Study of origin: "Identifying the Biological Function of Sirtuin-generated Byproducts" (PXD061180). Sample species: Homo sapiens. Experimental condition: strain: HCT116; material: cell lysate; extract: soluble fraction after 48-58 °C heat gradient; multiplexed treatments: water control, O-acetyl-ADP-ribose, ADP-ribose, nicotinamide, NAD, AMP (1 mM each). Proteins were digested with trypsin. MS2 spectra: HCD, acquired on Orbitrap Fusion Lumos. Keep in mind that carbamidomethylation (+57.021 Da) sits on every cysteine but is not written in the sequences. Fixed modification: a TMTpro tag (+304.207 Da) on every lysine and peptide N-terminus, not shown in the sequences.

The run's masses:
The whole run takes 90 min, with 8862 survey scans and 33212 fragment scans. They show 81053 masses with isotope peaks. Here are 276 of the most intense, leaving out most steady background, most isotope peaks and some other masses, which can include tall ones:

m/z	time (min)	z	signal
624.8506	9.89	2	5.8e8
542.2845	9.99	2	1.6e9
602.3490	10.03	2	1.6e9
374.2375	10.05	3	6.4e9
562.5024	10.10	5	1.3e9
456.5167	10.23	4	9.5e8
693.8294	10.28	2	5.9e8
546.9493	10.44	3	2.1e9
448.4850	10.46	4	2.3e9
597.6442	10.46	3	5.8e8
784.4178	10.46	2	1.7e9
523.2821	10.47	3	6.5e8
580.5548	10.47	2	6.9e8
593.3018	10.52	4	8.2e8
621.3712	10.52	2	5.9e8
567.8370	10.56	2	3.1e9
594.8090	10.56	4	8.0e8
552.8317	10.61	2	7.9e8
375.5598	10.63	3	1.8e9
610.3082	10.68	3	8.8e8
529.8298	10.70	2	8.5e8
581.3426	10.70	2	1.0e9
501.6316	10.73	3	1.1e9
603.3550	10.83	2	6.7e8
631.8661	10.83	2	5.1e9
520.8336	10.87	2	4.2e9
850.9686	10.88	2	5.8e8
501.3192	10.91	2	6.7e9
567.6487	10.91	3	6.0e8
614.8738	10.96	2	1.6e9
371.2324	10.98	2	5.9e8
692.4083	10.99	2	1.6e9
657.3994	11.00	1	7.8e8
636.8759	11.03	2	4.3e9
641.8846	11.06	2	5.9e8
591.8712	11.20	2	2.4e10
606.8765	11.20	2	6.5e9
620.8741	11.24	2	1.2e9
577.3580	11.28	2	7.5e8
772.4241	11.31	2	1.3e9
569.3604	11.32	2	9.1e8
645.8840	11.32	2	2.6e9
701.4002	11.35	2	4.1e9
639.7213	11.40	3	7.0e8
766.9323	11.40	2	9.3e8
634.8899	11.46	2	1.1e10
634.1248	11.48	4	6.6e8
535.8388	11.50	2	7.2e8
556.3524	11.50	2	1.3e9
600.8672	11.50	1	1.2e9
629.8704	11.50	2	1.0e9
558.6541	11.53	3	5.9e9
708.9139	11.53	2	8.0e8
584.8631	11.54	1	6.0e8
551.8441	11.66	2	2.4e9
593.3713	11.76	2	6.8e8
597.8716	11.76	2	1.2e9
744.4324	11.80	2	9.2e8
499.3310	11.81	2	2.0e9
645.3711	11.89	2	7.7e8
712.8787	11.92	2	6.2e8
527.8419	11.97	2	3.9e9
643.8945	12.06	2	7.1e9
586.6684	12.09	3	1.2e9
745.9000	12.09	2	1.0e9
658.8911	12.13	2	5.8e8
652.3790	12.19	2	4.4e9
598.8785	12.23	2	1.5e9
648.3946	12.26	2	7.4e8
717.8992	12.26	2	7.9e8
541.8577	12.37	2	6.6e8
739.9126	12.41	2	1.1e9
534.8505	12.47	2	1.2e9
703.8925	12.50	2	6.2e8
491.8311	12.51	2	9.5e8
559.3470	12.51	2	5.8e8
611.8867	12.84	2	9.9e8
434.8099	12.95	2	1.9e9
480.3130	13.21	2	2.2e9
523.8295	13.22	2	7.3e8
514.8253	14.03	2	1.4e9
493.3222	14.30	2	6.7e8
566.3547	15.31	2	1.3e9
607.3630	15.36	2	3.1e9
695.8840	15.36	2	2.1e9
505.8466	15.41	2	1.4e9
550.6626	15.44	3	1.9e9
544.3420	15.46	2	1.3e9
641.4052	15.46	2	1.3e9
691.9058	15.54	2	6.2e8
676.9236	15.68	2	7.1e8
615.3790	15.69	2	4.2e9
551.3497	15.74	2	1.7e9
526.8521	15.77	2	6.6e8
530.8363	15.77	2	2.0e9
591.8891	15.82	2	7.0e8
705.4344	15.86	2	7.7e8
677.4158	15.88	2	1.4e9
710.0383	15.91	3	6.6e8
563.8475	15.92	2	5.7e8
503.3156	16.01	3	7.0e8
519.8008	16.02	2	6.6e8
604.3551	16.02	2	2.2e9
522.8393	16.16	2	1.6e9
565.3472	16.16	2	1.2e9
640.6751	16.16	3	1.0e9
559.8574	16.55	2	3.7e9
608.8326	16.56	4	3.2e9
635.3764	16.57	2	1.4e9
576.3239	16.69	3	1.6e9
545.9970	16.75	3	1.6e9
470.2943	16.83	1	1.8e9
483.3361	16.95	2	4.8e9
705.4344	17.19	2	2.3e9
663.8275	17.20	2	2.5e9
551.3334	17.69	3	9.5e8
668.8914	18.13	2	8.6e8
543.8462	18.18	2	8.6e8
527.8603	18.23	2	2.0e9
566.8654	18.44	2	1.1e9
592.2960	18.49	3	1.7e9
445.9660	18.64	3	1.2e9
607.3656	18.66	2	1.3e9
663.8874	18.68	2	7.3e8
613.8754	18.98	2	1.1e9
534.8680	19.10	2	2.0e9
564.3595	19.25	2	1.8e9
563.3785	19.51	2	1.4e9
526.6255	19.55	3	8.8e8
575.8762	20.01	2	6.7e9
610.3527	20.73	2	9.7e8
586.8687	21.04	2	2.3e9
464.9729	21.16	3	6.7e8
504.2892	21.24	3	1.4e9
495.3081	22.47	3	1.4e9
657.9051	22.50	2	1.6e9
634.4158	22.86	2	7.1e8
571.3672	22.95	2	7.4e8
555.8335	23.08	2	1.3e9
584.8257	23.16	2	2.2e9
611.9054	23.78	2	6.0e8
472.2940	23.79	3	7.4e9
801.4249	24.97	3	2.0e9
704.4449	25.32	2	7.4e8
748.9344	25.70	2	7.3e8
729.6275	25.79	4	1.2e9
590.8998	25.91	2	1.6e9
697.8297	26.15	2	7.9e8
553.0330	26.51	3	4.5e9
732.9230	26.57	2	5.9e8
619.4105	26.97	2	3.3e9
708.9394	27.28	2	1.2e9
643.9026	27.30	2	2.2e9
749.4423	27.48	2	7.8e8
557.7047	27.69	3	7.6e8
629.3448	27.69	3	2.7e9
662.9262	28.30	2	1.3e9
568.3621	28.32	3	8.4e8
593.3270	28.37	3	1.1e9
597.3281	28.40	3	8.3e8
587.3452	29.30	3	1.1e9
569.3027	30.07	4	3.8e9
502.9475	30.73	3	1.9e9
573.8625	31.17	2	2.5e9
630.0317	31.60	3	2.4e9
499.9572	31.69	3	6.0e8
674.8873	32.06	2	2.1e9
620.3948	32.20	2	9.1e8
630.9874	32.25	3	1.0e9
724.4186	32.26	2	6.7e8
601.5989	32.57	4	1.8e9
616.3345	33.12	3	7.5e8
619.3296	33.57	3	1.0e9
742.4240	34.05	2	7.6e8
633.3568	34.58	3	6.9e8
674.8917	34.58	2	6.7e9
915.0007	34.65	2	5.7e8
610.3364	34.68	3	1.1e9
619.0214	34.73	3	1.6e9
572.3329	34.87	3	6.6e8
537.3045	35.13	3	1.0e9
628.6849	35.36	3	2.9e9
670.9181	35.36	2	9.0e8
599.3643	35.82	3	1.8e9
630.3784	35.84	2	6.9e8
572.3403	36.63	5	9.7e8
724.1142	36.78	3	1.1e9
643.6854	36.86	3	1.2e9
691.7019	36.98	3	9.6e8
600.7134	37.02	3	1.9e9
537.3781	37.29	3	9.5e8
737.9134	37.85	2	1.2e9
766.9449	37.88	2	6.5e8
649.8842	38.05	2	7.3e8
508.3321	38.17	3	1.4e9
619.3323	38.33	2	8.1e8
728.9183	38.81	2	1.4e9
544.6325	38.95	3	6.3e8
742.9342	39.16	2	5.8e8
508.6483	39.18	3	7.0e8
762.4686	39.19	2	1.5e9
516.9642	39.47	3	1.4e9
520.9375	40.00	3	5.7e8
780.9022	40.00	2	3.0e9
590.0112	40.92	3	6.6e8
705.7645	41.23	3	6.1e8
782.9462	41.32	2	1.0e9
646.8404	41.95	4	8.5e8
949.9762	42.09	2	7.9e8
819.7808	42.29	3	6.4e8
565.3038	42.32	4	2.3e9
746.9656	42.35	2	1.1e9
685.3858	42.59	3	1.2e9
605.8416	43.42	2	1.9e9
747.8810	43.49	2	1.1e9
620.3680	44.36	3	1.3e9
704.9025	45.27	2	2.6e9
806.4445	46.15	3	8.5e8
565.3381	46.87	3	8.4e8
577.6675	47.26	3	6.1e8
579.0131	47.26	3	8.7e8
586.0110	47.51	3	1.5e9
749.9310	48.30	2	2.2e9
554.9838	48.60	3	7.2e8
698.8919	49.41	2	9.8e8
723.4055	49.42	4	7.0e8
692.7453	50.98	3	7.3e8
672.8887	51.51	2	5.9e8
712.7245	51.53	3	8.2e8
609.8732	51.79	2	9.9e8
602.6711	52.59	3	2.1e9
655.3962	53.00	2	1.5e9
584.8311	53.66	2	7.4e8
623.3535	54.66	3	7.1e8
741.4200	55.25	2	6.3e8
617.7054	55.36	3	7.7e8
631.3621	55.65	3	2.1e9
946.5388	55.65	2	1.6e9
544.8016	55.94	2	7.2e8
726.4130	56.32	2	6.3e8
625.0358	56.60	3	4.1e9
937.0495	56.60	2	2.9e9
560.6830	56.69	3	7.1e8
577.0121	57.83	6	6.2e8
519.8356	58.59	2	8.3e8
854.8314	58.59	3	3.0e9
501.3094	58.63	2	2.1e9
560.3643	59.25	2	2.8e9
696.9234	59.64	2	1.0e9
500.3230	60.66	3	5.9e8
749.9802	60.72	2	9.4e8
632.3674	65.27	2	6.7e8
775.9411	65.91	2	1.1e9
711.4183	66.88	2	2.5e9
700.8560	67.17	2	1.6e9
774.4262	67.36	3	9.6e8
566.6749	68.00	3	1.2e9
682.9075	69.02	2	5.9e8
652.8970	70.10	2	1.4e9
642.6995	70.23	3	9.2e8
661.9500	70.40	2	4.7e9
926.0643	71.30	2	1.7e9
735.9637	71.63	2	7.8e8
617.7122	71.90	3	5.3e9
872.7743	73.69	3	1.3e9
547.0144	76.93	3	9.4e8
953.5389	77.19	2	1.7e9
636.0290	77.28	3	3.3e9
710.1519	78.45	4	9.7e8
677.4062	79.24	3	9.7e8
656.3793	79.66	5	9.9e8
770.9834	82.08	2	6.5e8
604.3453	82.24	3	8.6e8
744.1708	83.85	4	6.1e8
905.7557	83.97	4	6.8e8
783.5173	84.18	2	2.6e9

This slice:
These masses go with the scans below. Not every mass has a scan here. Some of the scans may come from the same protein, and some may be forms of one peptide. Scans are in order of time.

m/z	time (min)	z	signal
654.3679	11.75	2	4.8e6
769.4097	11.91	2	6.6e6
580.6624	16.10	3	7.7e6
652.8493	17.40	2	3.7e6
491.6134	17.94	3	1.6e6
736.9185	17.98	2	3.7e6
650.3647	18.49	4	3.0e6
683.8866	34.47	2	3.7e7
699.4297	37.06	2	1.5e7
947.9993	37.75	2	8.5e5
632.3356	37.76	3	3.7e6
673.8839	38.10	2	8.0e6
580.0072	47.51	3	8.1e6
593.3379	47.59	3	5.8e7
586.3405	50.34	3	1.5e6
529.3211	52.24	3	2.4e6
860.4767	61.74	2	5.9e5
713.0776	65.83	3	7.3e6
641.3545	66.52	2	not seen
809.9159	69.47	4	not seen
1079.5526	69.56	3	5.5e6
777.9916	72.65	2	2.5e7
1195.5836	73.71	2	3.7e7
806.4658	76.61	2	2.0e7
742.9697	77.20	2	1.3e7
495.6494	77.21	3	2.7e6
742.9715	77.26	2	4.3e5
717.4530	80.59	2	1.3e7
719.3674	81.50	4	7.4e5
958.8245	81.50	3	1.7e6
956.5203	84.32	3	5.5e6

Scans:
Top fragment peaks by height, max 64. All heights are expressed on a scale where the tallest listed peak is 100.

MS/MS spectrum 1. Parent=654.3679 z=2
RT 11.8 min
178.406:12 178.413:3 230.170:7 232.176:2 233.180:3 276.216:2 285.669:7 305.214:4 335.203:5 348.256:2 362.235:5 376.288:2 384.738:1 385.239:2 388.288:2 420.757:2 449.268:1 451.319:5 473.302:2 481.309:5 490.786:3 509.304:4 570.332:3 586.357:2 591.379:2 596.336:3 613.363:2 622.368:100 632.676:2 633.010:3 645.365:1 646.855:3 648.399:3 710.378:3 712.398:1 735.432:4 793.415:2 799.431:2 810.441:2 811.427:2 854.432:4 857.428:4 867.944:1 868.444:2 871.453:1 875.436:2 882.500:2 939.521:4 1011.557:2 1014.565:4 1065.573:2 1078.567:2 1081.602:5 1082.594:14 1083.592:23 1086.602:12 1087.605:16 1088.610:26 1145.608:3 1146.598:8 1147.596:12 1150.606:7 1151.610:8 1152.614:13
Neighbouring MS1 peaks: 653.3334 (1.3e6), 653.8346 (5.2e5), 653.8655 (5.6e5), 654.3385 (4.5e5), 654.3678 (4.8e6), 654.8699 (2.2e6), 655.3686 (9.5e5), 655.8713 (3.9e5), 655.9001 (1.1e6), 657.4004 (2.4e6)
Marked peaks: 305.214 = cleaved tag, 362.235 = b1, 451.319 = y1, 481.309 = a2, 509.304 = b2, 591.379 = y3-CH4SO, 596.336 = b3, 622.368 = p-CH4SO²⁺, 645.365 = p-H2O²⁺, 648.399 = y4-CH4SO, 710.378 = b5, 712.398 = y4, 735.432 = y5-CH4SO, 793.415 = b6-CH4SO, 799.431 = y5, 882.500 = y6-CH4SO
Top hit: GFSGGM(+15.99)K, 90%

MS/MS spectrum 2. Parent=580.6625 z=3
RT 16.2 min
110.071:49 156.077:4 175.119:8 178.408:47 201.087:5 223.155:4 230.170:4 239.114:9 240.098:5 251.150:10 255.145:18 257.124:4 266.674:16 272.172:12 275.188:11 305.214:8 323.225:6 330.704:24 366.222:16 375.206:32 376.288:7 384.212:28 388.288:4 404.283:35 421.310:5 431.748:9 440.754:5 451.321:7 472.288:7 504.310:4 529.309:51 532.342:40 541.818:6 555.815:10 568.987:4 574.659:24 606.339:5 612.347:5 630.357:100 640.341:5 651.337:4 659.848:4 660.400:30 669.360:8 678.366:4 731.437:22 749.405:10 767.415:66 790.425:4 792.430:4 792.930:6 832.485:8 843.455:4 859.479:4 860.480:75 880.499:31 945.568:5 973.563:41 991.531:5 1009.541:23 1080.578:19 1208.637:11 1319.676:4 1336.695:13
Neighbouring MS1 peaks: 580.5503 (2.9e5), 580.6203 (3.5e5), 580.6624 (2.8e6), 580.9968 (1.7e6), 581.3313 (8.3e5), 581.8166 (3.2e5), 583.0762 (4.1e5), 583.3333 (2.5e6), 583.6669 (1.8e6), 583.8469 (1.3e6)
Marked peaks: 110.071 = imm H, 175.119 = y1, 201.087 = int(AE), 223.155 = int(LH-CO), 239.114 = int(HT), 251.150 = int(LH), 255.145 = y2-NH3, 257.124 = int(QQ), 272.172 = y2, 305.214 = cleaved tag, 375.206 = y7-H2O²⁺, 376.288 = a1, 384.212 = y7²⁺, 404.283 = b1, 431.748 = y8-H2O²⁺, 440.754 = y8²⁺, 472.288 = y4, 529.309 = y5, 532.342 = b2, 555.815 = b7²⁺, 574.659 = p-H2O³⁺, 606.339 = b8²⁺, 612.347 = y6-H2O, 630.357 = y6, 659.848 = y12-H2O²⁺, 660.400 = b3, 669.360 = b10-H2O²⁺, 678.366 = b10²⁺, 731.437 = b4, 749.405 = y7-H2O, 767.415 = y7, 832.485 = a5, 843.455 = b5-NH3, 860.480 = b5, 880.499 = y8, 945.568 = a6, 973.563 = b6, 991.531 = y9-H2O, 1009.541 = y9, 1080.578 = y10, 1208.637 = y11, 1319.676 = y12-NH3, 1336.695 = y12
Top hit: VQQAELHTGSLPR, 99%

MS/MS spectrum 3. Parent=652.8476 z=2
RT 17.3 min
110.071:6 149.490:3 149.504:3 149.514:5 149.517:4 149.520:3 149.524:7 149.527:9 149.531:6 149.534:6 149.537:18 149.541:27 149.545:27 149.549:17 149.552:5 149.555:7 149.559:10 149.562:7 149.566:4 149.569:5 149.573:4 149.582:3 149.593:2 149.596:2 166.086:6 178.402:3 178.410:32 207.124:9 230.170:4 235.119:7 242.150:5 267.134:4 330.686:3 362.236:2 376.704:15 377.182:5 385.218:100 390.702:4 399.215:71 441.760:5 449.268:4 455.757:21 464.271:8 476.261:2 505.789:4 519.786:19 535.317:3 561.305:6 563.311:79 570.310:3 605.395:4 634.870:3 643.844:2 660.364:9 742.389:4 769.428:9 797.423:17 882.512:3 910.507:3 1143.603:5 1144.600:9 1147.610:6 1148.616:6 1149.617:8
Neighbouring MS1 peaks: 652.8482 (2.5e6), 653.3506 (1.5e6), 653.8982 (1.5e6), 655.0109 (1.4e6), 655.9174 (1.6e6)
Marked peaks: 110.071 = imm H, 166.086 = y1, 267.134 = y2, 362.236 = b1, 377.182 = y3-H2O, 390.702 = b5-NH3²⁺, 399.215 = b5²⁺, 449.268 = b2, 455.757 = b6²⁺, 476.261 = int(PHLQ), 519.786 = b7²⁺, 535.317 = a3, 561.305 = b8-H2O²⁺, 563.311 = b3, 570.310 = b8²⁺, 643.844 = p-H2O²⁺, 660.364 = b4, 742.389 = y6, 769.428 = a5, 797.423 = b5, 882.512 = a6, 910.507 = b6
Top hit: GSNPHLQTF, 99%

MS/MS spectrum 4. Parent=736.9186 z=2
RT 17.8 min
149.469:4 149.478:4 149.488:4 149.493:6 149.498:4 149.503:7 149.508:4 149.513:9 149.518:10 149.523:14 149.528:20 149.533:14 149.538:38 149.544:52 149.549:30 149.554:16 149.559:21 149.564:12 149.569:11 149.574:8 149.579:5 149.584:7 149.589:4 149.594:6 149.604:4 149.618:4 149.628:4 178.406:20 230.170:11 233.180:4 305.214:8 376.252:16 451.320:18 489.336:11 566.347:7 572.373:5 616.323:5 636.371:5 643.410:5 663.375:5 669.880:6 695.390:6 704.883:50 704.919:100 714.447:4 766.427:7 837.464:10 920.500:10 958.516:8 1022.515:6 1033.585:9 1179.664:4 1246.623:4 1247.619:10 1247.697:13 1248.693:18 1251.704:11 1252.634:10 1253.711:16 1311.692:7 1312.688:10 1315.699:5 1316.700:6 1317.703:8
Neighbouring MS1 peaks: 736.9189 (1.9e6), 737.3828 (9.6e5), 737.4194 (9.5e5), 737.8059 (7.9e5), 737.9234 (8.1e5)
Marked peaks: 305.214 = cleaved tag, 376.252 = b1, 451.320 = y1, 489.336 = b2, 566.347 = y2, 572.373 = b3-CH4SO, 636.371 = b3, 643.410 = b4-CH4SO, 695.390 = y3, 704.919 = p-CH4SO²⁺, 714.447 = b5-CH4SO, 766.427 = y4, 837.464 = y5, 920.500 = y6-CH4SO, 958.516 = b7-CH4SO, 1022.515 = b7, 1033.585 = y7-CH4SO
Top hit: ALM(+15.99)AAEDK, 90%

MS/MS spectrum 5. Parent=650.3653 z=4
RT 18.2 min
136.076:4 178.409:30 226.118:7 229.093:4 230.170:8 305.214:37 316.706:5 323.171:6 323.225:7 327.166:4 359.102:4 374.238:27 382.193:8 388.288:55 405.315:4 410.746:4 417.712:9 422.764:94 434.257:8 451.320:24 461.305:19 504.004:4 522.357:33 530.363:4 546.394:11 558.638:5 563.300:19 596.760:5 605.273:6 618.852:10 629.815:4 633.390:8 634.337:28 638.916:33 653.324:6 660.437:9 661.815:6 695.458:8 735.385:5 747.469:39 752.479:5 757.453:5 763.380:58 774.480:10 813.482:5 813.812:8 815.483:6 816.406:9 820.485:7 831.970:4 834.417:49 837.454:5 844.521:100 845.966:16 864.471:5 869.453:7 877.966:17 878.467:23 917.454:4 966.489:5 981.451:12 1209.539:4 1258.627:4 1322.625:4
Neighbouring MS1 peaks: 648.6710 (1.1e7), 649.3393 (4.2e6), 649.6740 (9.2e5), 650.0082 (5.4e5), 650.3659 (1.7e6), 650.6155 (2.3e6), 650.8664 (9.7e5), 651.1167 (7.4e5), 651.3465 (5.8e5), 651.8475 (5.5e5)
Marked peaks: 226.118 = int(PQ), 229.093 = int(NN), 305.214 = cleaved tag, 323.171 = int(PPQ), 374.238 = y4²⁺, 422.764 = y5²⁺, 434.257 = b1, 451.320 = y1, 522.357 = y2, 530.363 = int(KP), 546.394 = int(LK), 563.300 = b2, 633.390 = y3-NH3, 634.337 = b3, 638.916 = y6²⁺, 660.437 = int(NLK), 695.458 = y7²⁺, 735.385 = a4, 747.469 = y4, 752.479 = y8²⁺, 763.380 = b4, 774.480 = int(NNLK), 816.406 = b5-H2O, 834.417 = b5, 844.521 = y5, 869.453 = b10-NH3²⁺, 877.966 = b10²⁺, 878.467 = b10²⁺ iso1, 917.454 = b6-CH4SO, 981.451 = b6, 1209.539 = b8, 1258.627 = b9-CH4SO, 1322.625 = b9
Top hit: EEAEAM(+15.99)NNLKPPQAK, 99%

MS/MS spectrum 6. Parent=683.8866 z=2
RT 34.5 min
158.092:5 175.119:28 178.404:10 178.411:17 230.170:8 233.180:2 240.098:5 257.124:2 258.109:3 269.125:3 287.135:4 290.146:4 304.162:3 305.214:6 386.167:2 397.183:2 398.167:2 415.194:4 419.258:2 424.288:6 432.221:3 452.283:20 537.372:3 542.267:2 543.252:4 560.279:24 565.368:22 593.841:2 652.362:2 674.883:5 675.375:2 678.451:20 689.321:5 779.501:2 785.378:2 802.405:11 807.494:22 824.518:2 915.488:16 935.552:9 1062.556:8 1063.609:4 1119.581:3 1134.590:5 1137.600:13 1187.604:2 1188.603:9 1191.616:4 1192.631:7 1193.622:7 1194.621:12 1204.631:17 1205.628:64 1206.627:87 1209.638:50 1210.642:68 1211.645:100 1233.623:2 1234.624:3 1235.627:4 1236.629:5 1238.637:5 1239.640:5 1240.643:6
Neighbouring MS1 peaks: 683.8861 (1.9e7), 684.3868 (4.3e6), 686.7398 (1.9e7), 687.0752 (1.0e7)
Marked peaks: 158.092 = y1-NH3, 175.119 = y1, 287.135 = y2-NH3, 304.162 = y2, 305.214 = cleaved tag, 386.167 = int(EQQ), 415.194 = y3-NH3, 424.288 = a1, 432.221 = y3, 452.283 = b1, 537.372 = a2, 542.267 = y4-H2O, 543.252 = y4-NH3, 560.279 = y4, 565.368 = b2, 674.883 = p-H2O²⁺, 675.375 = p-NH3²⁺, 678.451 = b3, 689.321 = y5, 779.501 = a4, 785.378 = y6-NH3, 802.405 = y6, 807.494 = b4, 915.488 = y7, 935.552 = b5, 1063.609 = b6
Top hit: FILEQQER, 99%

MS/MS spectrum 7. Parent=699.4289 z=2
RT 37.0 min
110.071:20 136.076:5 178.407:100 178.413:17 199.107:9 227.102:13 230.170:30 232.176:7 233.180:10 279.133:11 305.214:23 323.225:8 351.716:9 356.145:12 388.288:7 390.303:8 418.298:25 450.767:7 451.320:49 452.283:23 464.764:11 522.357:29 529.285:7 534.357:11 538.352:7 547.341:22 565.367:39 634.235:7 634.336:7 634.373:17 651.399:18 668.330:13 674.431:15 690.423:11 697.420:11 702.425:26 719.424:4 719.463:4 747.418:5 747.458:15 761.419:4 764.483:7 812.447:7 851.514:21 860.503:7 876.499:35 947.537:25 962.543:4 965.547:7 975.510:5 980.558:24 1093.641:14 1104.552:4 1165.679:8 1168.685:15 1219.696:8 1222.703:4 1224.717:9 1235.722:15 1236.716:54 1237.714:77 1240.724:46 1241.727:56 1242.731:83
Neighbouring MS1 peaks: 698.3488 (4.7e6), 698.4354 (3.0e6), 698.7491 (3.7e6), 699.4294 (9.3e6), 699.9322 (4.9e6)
Marked peaks: 305.214 = cleaved tag, 390.303 = a1, 418.298 = b1, 451.320 = y1, 522.357 = y2, 547.341 = b2, 634.373 = b3, 651.399 = y3, 690.423 = p-H2O²⁺, 719.463 = a4, 747.458 = b4, 764.483 = y4, 851.514 = y5, 876.499 = b5, 947.537 = b6, 962.543 = y6-H2O, 980.558 = y6
Top hit: LESLEAK, 99%

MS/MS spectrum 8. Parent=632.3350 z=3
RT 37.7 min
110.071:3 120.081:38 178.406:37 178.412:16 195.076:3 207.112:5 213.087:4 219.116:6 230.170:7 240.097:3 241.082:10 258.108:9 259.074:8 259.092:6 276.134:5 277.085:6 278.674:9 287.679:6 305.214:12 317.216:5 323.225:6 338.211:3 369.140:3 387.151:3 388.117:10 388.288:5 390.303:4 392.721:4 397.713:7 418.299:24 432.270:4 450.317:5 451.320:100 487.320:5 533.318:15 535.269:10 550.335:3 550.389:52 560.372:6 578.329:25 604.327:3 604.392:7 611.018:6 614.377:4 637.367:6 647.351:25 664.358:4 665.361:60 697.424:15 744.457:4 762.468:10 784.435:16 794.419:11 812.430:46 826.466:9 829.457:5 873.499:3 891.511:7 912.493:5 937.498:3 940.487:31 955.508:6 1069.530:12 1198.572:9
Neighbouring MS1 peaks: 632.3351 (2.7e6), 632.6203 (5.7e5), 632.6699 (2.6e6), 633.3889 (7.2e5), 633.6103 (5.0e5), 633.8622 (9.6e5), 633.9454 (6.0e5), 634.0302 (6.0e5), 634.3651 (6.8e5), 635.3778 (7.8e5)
Marked peaks: 120.081 = imm F, 240.097 = int(QE-H2O), 241.082 = int(EE-H2O), 258.108 = int(QE), 259.074 = int(EM(+15.99)-H2O), 259.092 = int(EE), 276.134 = int(FQ), 277.085 = int(EM(+15.99)), 305.214 = cleaved tag, 369.140 = int(QEE-H2O), 387.151 = int(QEE), 390.303 = a1, 418.299 = b1, 451.320 = y1, 550.335 = a2, 550.389 = y2, 578.329 = b2, 637.367 = a3, 647.351 = b3-H2O, 665.361 = b3, 697.424 = y3, 762.468 = y4-CH4SO, 784.435 = a4, 794.419 = b4-H2O, 812.430 = b4, 826.466 = y4, 891.511 = y5-CH4SO, 912.493 = a5, 937.498 = y5-H2O, 940.487 = b5, 955.508 = y5, 1069.530 = b6, 1198.572 = b7
Top hit: LCSFQEEM(+15.99)VK, 99%

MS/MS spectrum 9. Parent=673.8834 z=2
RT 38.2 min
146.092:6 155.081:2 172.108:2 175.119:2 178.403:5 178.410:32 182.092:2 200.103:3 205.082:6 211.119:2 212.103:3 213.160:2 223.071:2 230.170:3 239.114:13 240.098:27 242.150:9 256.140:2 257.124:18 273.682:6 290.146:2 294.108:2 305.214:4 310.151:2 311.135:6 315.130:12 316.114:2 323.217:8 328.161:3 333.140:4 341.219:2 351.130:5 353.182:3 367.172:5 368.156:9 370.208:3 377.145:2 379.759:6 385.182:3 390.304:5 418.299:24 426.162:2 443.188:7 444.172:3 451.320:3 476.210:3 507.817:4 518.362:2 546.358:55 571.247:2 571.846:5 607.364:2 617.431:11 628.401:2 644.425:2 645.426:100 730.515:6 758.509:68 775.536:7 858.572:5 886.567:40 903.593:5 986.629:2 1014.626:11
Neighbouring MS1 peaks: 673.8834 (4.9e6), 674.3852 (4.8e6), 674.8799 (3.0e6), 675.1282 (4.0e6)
Marked peaks: 172.108 = int(QA-CO), 200.103 = int(QA), 205.082 = y2, 213.160 = int(VL), 242.150 = int(LQ), 257.124 = int(QQ), 305.214 = cleaved tag, 315.130 = y3-H2O, 316.114 = y3-NH3, 328.161 = int(QQA), 333.140 = y3, 341.219 = int(QVL), 370.208 = int(LQQ), 385.182 = int(QQQ), 390.304 = a1, 418.299 = b1, 443.188 = y4-H2O, 444.172 = y4-NH3, 518.362 = a2, 546.358 = b2, 571.247 = y5-H2O, 617.431 = a3, 628.401 = b3-NH3, 645.426 = b3, 730.515 = a4, 758.509 = b4, 858.572 = a5, 886.567 = b5, 986.629 = a6, 1014.626 = b6
Top hit: IQVLQQQAD, 99%

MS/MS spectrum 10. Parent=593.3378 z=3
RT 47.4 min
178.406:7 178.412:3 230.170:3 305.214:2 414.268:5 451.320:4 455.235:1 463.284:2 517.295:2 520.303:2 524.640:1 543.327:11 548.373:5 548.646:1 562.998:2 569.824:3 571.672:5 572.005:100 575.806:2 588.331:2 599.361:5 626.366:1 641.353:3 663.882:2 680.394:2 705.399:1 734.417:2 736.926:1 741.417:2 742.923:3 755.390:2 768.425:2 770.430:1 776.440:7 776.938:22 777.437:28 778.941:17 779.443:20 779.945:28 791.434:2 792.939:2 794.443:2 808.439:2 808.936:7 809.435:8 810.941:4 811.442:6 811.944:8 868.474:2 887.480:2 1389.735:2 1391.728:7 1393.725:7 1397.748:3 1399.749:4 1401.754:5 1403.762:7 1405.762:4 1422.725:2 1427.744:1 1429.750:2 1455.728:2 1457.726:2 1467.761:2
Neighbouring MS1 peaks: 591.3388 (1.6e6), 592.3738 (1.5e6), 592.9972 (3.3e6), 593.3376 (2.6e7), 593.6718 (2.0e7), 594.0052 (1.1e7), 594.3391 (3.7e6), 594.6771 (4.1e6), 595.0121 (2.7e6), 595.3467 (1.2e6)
Marked peaks: no ion series assigned
Top hit: none found

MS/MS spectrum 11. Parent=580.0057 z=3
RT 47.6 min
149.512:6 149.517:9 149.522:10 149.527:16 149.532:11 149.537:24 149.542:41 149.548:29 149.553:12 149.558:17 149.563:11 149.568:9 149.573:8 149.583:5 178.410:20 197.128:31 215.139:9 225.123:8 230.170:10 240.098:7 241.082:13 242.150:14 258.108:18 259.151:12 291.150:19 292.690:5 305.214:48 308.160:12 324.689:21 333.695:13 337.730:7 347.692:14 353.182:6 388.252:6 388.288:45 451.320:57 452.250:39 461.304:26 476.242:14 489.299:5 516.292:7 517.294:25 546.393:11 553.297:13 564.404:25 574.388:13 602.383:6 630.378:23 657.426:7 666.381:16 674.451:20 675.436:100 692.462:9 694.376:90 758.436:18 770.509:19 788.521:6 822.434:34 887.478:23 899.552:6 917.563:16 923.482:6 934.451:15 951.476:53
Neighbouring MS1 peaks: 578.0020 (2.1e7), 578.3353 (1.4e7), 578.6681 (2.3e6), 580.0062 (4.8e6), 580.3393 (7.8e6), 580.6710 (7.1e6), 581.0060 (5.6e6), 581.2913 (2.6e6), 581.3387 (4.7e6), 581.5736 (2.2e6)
Marked peaks: no ion series assigned
Top hit: no confident match

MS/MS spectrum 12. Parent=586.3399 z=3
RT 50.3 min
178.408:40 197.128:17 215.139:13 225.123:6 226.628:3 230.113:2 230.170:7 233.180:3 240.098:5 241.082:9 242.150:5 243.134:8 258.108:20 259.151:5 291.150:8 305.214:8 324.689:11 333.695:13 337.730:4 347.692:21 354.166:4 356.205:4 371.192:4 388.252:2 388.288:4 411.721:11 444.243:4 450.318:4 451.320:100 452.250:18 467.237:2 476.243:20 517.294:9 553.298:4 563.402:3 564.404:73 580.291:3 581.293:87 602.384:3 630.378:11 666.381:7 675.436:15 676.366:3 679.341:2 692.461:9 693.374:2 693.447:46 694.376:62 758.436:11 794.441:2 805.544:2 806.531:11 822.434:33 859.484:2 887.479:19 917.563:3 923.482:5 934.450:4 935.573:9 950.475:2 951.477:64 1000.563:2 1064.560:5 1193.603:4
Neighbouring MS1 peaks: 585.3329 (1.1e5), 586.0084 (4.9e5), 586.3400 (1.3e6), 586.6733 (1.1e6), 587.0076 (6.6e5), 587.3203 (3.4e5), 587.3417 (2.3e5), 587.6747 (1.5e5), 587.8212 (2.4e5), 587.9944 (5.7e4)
Marked peaks: 215.139 = int(EL-CO), 225.123 = int(EL-H2O), 230.113 = int(QE-CO), 240.098 = int(QE-H2O), 242.150 = int(LQ), 243.134 = int(EL), 258.108 = int(QE), 305.214 = cleaved tag, 371.192 = int(ELQ), 451.320 = y1, 452.250 = b1, 517.294 = b2-CH4SO, 553.298 = a2, 564.404 = y2, 581.293 = b2, 630.378 = b3-CH4SO, 666.381 = a3, 675.436 = y3-H2O, 676.366 = b3-H2O, 693.447 = y3, 694.376 = b3, 758.436 = b4-CH4SO, 794.441 = a4, 806.531 = y4, 822.434 = b4, 887.479 = b5-CH4SO, 917.563 = y5-H2O, 923.482 = a5, 934.450 = b5-NH3, 935.573 = y5, 951.477 = b5, 1000.563 = b6-CH4SO, 1064.560 = b6, 1193.603 = b7
Top hit: M(+15.99)ELQEIQ(+0.98)LK, 70%; M(+15.99)EIQEIQ(+0.98)LK, 30%
These differ only by I and L, which have the same mass.

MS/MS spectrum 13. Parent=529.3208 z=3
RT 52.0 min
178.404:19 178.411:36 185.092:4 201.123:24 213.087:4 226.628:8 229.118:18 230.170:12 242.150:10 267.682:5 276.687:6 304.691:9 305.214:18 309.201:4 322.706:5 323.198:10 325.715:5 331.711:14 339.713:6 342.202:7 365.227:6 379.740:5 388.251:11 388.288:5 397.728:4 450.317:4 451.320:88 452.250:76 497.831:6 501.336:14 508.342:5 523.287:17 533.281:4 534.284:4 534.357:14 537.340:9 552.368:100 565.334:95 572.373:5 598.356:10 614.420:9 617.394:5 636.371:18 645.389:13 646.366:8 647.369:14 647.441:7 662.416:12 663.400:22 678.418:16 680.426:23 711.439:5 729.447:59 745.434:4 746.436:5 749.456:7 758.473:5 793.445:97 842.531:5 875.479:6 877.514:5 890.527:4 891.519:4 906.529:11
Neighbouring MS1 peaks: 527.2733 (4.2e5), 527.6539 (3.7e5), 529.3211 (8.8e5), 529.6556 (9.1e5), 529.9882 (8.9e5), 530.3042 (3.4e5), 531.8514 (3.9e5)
Marked peaks: 201.123 = int(LD-CO), 229.118 = int(LD), 242.150 = int(LQ), 267.682 = y2-H2O²⁺, 276.687 = y2²⁺, 305.214 = cleaved tag, 331.711 = y3-H2O²⁺, 342.202 = int(LLD), 388.251 = y4-H2O²⁺, 451.320 = y1, 452.250 = b1, 501.336 = b2-CH4SO, 534.357 = y2-H2O, 537.340 = a2, 552.368 = y2, 565.334 = b2, 614.420 = b3-CH4SO, 662.416 = y3-H2O, 663.400 = y3-NH3, 678.418 = b3, 680.426 = y3, 729.447 = b4-CH4SO, 793.445 = b4, 842.531 = b5-CH4SO, 890.527 = y5-H2O, 906.529 = b5
Top hit: M(+15.99)LLDLQTK, 99%

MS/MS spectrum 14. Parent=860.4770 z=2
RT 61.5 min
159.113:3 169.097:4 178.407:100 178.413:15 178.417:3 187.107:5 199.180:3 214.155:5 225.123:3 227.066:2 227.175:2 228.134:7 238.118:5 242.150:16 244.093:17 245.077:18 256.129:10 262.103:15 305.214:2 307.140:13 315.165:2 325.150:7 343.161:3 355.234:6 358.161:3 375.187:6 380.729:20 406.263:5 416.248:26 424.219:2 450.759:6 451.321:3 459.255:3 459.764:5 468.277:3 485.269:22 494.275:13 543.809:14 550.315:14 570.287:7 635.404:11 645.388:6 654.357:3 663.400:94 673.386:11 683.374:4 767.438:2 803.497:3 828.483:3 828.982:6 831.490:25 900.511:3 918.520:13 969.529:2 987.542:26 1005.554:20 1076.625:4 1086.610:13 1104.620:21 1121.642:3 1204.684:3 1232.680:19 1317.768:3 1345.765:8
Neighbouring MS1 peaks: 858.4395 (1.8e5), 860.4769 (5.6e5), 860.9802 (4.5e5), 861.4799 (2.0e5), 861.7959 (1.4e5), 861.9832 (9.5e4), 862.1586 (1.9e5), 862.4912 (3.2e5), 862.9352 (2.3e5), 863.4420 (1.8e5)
Marked peaks: 159.113 = int(SV-CO), 169.097 = int(PA), 187.107 = int(SV), 199.180 = int(LL-CO), 214.155 = int(QL-CO), 227.175 = int(LL), 228.134 = int(VQ), 238.118 = int(PAS-H2O), 242.150 = int(QL), 244.093 = y2-H2O, 245.077 = y2-NH3, 256.129 = int(PAS), 262.103 = y2, 305.214 = cleaved tag, 315.165 = int(SVQ), 343.161 = int(PASS), 355.234 = int(QLL), 358.161 = y3-NH3, 375.187 = y3, 406.263 = b1, 550.315 = b3, 570.287 = int(PASSVQ), 635.404 = a4, 645.388 = b4-H2O, 663.400 = b4, 803.497 = a6, 831.490 = b6, 900.511 = b7-H2O, 918.520 = b7, 987.542 = b8-H2O, 1005.554 = b8, 1076.625 = a9, 1086.610 = b9-H2O, 1104.620 = b9, 1204.684 = a10, 1232.680 = b10, 1317.768 = a11, 1345.765 = b11
Top hit: TGSLPASSVQLLQD, 99%

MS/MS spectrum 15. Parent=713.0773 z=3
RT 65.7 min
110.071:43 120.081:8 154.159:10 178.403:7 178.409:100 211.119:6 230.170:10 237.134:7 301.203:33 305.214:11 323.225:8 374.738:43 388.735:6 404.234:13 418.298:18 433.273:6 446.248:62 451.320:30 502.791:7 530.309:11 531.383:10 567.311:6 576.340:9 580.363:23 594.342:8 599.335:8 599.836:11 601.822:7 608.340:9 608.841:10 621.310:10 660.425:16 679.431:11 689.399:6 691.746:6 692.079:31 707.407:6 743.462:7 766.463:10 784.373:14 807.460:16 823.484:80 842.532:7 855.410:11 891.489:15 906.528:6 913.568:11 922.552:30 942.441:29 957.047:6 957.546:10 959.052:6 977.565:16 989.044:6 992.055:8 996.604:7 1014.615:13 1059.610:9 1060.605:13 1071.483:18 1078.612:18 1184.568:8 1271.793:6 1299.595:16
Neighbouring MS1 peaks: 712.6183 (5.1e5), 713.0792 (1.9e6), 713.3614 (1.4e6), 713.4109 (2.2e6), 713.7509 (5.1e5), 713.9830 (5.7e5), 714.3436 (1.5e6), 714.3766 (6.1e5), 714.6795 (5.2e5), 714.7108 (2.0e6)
Marked peaks: 110.071 = imm H, 305.214 = cleaved tag, 418.298 = b1, 451.320 = y1, 530.309 = y7²⁺, 531.383 = b2, 580.363 = y2, 599.335 = b8-H2O²⁺, 599.836 = b8-H2O²⁺ iso1, 608.340 = b8²⁺, 608.841 = b8²⁺ iso1, 660.425 = b3, 679.431 = y3, 691.746 = p-CH4SO³⁺, 707.407 = p-NH3³⁺, 743.462 = b4-CH4SO, 766.463 = y4, 807.460 = b4, 823.484 = y5, 842.532 = b5-CH4SO, 906.528 = b5, 913.568 = b6-CH4SO, 922.552 = y6, 977.565 = b6, 1014.615 = b7-CH4SO, 1059.610 = y7, 1060.605 = b7-H2O, 1078.612 = b7
Top hit: LLEM(+15.99)VATHVGSVEK, 99%

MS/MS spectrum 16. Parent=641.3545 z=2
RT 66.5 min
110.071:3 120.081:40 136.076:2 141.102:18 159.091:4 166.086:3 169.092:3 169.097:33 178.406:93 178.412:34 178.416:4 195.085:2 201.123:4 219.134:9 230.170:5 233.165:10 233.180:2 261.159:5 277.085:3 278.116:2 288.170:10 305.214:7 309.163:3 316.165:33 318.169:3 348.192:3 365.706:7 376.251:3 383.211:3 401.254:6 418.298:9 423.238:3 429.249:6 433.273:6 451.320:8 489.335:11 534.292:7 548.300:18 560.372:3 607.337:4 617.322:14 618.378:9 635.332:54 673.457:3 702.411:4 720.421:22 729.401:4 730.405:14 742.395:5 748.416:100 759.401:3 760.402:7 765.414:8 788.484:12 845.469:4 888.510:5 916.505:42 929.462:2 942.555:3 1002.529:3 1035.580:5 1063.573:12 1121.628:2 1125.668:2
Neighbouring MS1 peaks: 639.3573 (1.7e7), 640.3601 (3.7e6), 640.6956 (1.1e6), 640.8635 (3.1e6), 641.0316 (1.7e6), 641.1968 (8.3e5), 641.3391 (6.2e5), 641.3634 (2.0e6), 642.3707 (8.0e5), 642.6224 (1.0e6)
Marked peaks: 120.081 = imm F, 141.102 = int(PA-CO), 169.097 = int(PA), 201.123 = y2-H2O, 219.134 = y2, 233.165 = int(FL-CO), 261.159 = int(FL), 305.214 = cleaved tag, 316.165 = int(PAF), 348.192 = y3-H2O, 429.249 = int(IPAF), 433.273 = b1, 534.292 = y5, 548.300 = b2, 607.337 = a3, 617.322 = b3-H2O, 635.332 = b3, 720.421 = a4, 730.405 = b4-H2O, 748.416 = b4, 845.469 = b5, 888.510 = a6, 916.505 = b6, 1035.580 = a7, 1063.573 = b7
Top hit: QDSIPAFLS, 99%

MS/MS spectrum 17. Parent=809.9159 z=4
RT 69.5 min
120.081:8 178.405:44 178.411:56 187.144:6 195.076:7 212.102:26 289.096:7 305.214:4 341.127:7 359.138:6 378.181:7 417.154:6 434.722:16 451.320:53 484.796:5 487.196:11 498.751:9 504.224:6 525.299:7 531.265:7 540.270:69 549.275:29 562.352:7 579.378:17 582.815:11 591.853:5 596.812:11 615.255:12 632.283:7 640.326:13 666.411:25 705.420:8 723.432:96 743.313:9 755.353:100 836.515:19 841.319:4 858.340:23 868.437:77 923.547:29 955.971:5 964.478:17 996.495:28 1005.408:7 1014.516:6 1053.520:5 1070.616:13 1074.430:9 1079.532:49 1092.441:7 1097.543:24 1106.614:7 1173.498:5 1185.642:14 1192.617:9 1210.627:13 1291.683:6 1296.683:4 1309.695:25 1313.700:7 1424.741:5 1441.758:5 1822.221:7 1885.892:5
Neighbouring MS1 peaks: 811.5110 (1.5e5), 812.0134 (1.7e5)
Marked peaks: 120.081 = imm F, 289.096 = int(CQ), 305.214 = cleaved tag, 341.127 = int(PTC-H2O), 359.138 = int(PTC), 417.154 = int(CQQ), 451.320 = y1, 487.196 = int(PTCQ), 525.299 = b2, 562.352 = y2-NH3, 579.378 = y2, 615.255 = int(PTCQQ), 640.326 = b3, 666.411 = y3, 705.420 = y4-H2O, 723.432 = y4, 743.313 = int(PTCQQQ), 755.353 = b4, 836.515 = y5, 868.437 = b5, 923.547 = y6, 955.971 = y14-NH3²⁺, 964.478 = y14²⁺, 996.495 = b6, 1070.616 = y7, 1079.532 = b7-H2O, 1097.543 = b7, 1185.642 = y8, 1192.617 = b8-H2O, 1210.627 = b8, 1291.683 = b9-H2O, 1296.683 = y9-NH3, 1309.695 = b9, 1313.700 = y9, 1424.741 = y10-NH3, 1441.758 = y10
Top hit: GYDDLQTIVPTCQQQDFSIGSQK, 99%

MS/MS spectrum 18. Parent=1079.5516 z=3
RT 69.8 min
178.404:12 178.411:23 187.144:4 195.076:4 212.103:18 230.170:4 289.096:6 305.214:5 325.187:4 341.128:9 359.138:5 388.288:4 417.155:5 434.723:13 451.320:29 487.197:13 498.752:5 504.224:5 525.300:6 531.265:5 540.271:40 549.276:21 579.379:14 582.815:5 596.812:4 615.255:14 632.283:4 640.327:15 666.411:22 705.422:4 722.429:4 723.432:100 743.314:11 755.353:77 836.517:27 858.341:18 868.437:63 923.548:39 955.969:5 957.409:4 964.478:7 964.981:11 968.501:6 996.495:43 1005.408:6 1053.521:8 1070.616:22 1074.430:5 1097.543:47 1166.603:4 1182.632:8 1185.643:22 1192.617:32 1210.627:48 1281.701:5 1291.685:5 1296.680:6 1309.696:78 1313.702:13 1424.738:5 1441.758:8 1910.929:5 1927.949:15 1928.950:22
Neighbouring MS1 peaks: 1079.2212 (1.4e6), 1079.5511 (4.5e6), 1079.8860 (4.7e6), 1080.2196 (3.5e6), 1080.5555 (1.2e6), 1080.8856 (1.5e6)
The same neutral mass as scan 17, at another charge and at about the same time. Shared peaks include that scan's y4, y5, y6, y7, y8, y9, y10 and y14²⁺.
Marked peaks: 289.096 = int(CQ), 305.214 = cleaved tag, 341.128 = int(PTC-H2O), 359.138 = int(PTC), 417.155 = int(CQQ), 451.320 = y1, 487.197 = int(PTCQ), 525.300 = b2, 579.379 = y2, 615.255 = int(PTCQQ), 640.327 = b3, 666.411 = y3, 705.422 = y4-H2O, 723.432 = y4, 743.314 = int(PTCQQQ), 755.353 = b4, 836.517 = y5, 868.437 = b5, 923.548 = y6, 955.969 = y14-NH3²⁺, 964.478 = y14²⁺, 964.981 = y14²⁺ iso1, 968.501 = a6, 996.495 = b6, 1070.616 = y7, 1097.543 = b7, 1182.632 = a8, 1185.643 = y8, 1192.617 = b8-H2O, 1210.627 = b8, 1281.701 = a9, 1291.685 = b9-H2O, 1296.680 = y9-NH3, 1309.696 = b9, 1313.702 = y9, 1424.738 = y10-NH3, 1441.758 = y10, 1910.929 = y14-NH3, 1927.949 = y14, 1928.950 = y14 iso1
Top hit: GYDDLQTIVPTCQQQDFSIGSQK, 99%

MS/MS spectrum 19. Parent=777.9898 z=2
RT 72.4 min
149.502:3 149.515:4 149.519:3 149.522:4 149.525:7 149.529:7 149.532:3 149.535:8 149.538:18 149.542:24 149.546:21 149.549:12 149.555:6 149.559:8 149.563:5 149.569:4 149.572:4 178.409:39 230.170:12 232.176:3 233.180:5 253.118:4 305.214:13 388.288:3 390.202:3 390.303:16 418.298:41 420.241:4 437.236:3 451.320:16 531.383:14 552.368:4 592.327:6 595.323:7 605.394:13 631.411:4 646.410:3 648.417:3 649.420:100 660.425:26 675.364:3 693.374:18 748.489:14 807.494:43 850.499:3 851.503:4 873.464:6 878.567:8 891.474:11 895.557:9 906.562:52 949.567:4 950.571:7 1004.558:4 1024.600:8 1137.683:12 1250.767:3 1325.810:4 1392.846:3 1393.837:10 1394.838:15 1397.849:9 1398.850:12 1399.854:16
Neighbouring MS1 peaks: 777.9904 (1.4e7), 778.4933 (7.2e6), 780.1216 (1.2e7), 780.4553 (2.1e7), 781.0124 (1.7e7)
Marked peaks: 305.214 = cleaved tag, 390.202 = int(IEF), 390.303 = a1, 418.298 = b1, 451.320 = y1, 531.383 = b2, 552.368 = y2, 631.411 = y3-H2O, 649.420 = y3, 660.425 = b3, 748.489 = y4, 807.494 = b4, 878.567 = a5, 895.557 = y5, 906.562 = b5, 1024.600 = y6, 1137.683 = y7
Top hit: IIEFVPTK, 99%

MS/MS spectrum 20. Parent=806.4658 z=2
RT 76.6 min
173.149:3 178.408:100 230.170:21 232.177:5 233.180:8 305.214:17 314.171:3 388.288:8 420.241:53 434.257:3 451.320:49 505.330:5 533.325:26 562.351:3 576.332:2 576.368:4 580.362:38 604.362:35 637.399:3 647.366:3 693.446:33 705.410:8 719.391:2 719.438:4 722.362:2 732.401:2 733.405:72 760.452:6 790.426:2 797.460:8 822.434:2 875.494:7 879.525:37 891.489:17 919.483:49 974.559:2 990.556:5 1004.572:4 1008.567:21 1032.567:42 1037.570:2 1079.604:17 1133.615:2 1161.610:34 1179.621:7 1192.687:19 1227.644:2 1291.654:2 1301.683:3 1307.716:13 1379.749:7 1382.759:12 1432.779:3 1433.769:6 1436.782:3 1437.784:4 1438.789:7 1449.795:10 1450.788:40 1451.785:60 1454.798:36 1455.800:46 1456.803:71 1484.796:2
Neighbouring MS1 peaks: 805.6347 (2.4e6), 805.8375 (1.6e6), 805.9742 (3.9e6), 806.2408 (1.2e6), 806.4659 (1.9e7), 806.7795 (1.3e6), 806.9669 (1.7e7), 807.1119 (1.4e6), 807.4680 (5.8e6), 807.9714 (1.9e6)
Marked peaks: 305.214 = cleaved tag, 314.171 = int(LAE), 420.241 = b1, 451.320 = y1, 505.330 = a2, 533.325 = b2, 562.351 = y2-H2O, 576.368 = a3, 580.362 = y2, 604.362 = b3, 693.446 = y3, 705.410 = a4, 733.405 = b4, 797.460 = p-H2O²⁺, 879.525 = y4, 891.489 = a5, 919.483 = b5, 990.556 = y5-H2O, 1004.572 = a6, 1008.567 = y5, 1032.567 = b6, 1079.604 = y6, 1133.615 = a7, 1161.610 = b7, 1192.687 = y7
Top hit: DLAEWLEK, 99%

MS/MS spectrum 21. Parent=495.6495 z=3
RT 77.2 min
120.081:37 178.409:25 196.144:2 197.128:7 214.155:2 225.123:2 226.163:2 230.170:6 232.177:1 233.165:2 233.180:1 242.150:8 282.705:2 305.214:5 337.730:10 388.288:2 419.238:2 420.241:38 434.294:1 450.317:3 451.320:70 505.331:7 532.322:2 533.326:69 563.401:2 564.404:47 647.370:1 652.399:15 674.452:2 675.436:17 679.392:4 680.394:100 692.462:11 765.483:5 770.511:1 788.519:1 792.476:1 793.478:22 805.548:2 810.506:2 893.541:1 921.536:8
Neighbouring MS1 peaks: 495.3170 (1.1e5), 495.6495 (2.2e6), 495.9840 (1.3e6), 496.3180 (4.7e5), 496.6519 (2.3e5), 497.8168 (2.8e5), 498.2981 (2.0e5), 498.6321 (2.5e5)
Marked peaks: 120.081 = imm F, 214.155 = int(LQ-CO), 226.163 = y1²⁺, 242.150 = int(LQ), 282.705 = y2²⁺, 305.214 = cleaved tag, 420.241 = b1, 434.294 = y1-NH3, 451.320 = y1, 505.331 = a2, 533.326 = b2, 564.404 = y2, 652.399 = a3, 674.452 = y3-H2O, 675.436 = y3-NH3, 680.394 = b3, 692.462 = y3, 765.483 = a4, 788.519 = y4-NH3, 793.478 = b4, 805.548 = y4, 893.541 = a5, 921.536 = b5
Top hit: DIFLQLK, 98%

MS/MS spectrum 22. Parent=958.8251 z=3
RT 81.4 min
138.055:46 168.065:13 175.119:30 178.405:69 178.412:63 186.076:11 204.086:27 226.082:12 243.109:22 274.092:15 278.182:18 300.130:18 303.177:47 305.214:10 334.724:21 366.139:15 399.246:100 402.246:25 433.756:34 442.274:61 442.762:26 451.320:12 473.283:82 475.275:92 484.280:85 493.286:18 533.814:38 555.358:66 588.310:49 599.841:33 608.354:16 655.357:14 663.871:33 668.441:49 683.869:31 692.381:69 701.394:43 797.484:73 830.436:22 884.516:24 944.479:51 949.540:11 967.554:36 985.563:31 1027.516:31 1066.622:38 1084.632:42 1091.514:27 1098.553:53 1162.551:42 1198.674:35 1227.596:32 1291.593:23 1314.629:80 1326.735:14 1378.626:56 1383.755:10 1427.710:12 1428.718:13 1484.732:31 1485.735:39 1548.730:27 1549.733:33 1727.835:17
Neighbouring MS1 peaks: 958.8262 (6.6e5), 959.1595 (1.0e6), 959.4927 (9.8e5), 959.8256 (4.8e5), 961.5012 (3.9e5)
Marked peaks: 175.119 = y1, 243.109 = int(NQ), 278.182 = b2²⁺, 300.130 = int(NQG), 303.177 = y2, 305.214 = cleaved tag, 334.724 = b3²⁺, 399.246 = b4²⁺, 402.246 = y3, 433.756 = b5-H2O²⁺, 442.274 = b1, 442.762 = b5²⁺, 473.283 = y4, 484.280 = b6-H2O²⁺, 493.286 = b6²⁺, 533.814 = b7-H2O²⁺, 555.358 = b2, 588.310 = y5, 599.841 = b8²⁺, 655.357 = b9-NH3²⁺, 663.871 = b9²⁺, 668.441 = b3, 683.869 = b10-NH3²⁺, 692.381 = b10²⁺, 701.394 = y6, 797.484 = b4, 830.436 = y7, 884.516 = b5, 944.479 = y8, 967.554 = b6-H2O, 985.563 = b6, 1027.516 = y9-CH4SO, 1066.622 = b7-H2O, 1084.632 = b7, 1091.514 = y9, 1098.553 = y10-CH4SO, 1162.551 = y10, 1198.674 = b8, 1227.596 = y11-CH4SO, 1291.593 = y11, 1314.629 = y12-CH4SO, 1326.735 = b9, 1378.626 = y12, 1383.755 = b10, 1427.710 = y13-CH4SO, 1428.718 = y13-CH4SO iso1, 1484.732 = y14-CH4SO, 1485.735 = y14-CH4SO iso1, 1548.730 = y14, 1549.733 = y14 iso1
Top hit: HLLESTVNQGLSEAM(+15.99)NELDAVQR, 99%

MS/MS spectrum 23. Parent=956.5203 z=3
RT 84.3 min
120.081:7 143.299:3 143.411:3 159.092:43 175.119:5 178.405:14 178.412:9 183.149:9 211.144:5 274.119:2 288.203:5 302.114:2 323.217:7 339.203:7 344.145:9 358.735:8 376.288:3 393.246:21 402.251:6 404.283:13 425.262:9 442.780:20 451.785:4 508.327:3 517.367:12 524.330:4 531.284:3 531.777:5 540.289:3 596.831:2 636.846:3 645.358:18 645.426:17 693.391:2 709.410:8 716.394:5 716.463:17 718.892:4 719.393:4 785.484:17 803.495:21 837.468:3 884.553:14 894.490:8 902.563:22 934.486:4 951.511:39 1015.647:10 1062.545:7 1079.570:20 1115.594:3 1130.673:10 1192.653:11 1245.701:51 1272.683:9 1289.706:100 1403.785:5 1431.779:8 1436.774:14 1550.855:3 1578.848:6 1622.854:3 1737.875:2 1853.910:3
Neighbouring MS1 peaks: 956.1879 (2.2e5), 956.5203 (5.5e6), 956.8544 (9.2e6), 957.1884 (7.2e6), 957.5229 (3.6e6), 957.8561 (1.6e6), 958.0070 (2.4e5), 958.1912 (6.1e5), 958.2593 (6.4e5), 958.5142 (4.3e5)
Marked peaks: 120.081 = imm F, 159.092 = imm W, 175.119 = y1, 183.149 = int(PL-CO), 211.144 = int(PL), 274.119 = int(DW-CO), 288.203 = y2, 302.114 = int(DW), 339.203 = int(PLQ), 344.145 = int(LDD), 376.288 = a1, 404.283 = b1, 425.262 = y3, 517.367 = b2, 524.330 = y4, 531.777 = y10-NH3²⁺, 540.289 = y10²⁺, 596.831 = y11²⁺, 636.846 = y12-NH3²⁺, 645.358 = y12²⁺, 645.426 = b3, 709.410 = y6, 716.463 = b4, 718.892 = y13²⁺, 719.393 = y13²⁺ iso1, 785.484 = b5-H2O, 803.495 = b5, 837.468 = y7, 884.553 = b6-H2O, 894.490 = y8, 902.563 = b6, 934.486 = y9-NH3, 951.511 = y9, 1015.647 = b7, 1062.545 = y10-NH3, 1079.570 = y10, 1130.673 = b8, 1192.653 = y11, 1245.701 = b9, 1272.683 = y12-NH3, 1289.706 = y12, 1403.785 = a10, 1431.779 = b10, 1436.774 = y13, 1550.855 = a11, 1578.848 = b11, 1622.854 = y14, 1737.875 = y15
Top hit: VLQASVLDDWFPLQGGQGQVHLR, 99%

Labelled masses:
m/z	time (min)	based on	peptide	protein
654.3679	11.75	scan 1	GFSGGM(+15.99)K	ACACA (or a close relative)
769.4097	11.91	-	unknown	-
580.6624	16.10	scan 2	VQQAELHTGSLPR	ACACA
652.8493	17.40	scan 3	GSNPHLQTF	ESYT1
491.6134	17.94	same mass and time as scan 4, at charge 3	ALM(+15.99)AAEDK	a variant or close relative of TPM3
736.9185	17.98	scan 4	ALM(+15.99)AAEDK	a variant or close relative of TPM3
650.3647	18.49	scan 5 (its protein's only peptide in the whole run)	EEAEAM(+15.99)NNLKPPQAK	C2orf49 (rests on one peptide)
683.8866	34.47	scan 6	FILEQQER	HMMR
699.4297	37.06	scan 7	LESLEAK	NDC80
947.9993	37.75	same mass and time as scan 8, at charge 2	LCSFQEEM(+15.99)VK	HMMR
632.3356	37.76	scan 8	LCSFQEEM(+15.99)VK	HMMR
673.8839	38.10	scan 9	IQVLQQQAD	TPM3 (or a close relative)
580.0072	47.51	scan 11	unknown	-
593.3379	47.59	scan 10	unknown	-
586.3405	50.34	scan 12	M(+15.99)ELQEIQ(+0.98)LK (I or L uncertain)	TPM3 (or a close relative)
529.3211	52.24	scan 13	M(+15.99)LLDLQTK	HMMR
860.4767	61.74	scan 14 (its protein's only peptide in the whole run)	TGSLPASSVQLLQD	ASAP3 (rests on one peptide)
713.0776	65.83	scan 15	LLEM(+15.99)VATHVGSVEK	NDC80
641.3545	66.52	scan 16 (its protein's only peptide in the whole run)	QDSIPAFLS	MAD1L1 (rests on one peptide)
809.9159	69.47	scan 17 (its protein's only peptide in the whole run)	GYDDLQTIVPTCQQQDFSIGSQK	MLX (rests on one peptide)
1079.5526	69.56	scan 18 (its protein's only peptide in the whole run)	GYDDLQTIVPTCQQQDFSIGSQK	MLX (rests on one peptide)
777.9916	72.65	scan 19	IIEFVPTK	ACACA
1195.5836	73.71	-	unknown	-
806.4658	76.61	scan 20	DLAEWLEK	ACACA
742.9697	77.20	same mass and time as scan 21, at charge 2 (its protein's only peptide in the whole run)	DIFLQLK	KNTC1 (rests on one peptide)
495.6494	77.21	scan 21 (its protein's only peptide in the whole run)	DIFLQLK	KNTC1 (rests on one peptide)
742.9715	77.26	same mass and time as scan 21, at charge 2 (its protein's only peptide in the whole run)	DIFLQLK	KNTC1 (rests on one peptide)
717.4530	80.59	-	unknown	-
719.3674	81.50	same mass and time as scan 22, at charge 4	HLLESTVNQGLSEAM(+15.99)NELDAVQR	NDC80
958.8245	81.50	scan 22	HLLESTVNQGLSEAM(+15.99)NELDAVQR	NDC80
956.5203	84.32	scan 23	VLQASVLDDWFPLQGGQGQVHLR	ESYT1

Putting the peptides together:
- Scans 1, 2, 19 and 20: 4 peptides of Acetyl-CoA carboxylase 1 (ACACA, Q13085). These scans cover residues 826-838, 1922-1929, 2048-2054 and 2269-2276 of its 2346 residues. 1 of the peptides could also come from a close relative.
- Scans 3 and 23: 2 peptides of Extended synaptotagmin-1 (ESYT1, Q9BSJ8). These scans cover residues 171-179 and 423-445 of its 1104 residues.
- Scans 4, 9 and 12: 3 peptides of Isoform 2 of Tropomyosin alpha-3 chain (TPM3, P06753-2) or of its close relatives.
- Scans 6, 8 and 13: 3 peptides of Hyaluronan mediated motility receptor (HMMR, O75330). These scans cover residues 325-332, 360-369 and 511-518 of its 724 residues.
- Scans 7, 15 and 22: 3 peptides of Kinetochore protein NDC80 homolog (NDC80, O14777). These scans cover residues 265-271, 540-562 and 585-598 of its 642 residues.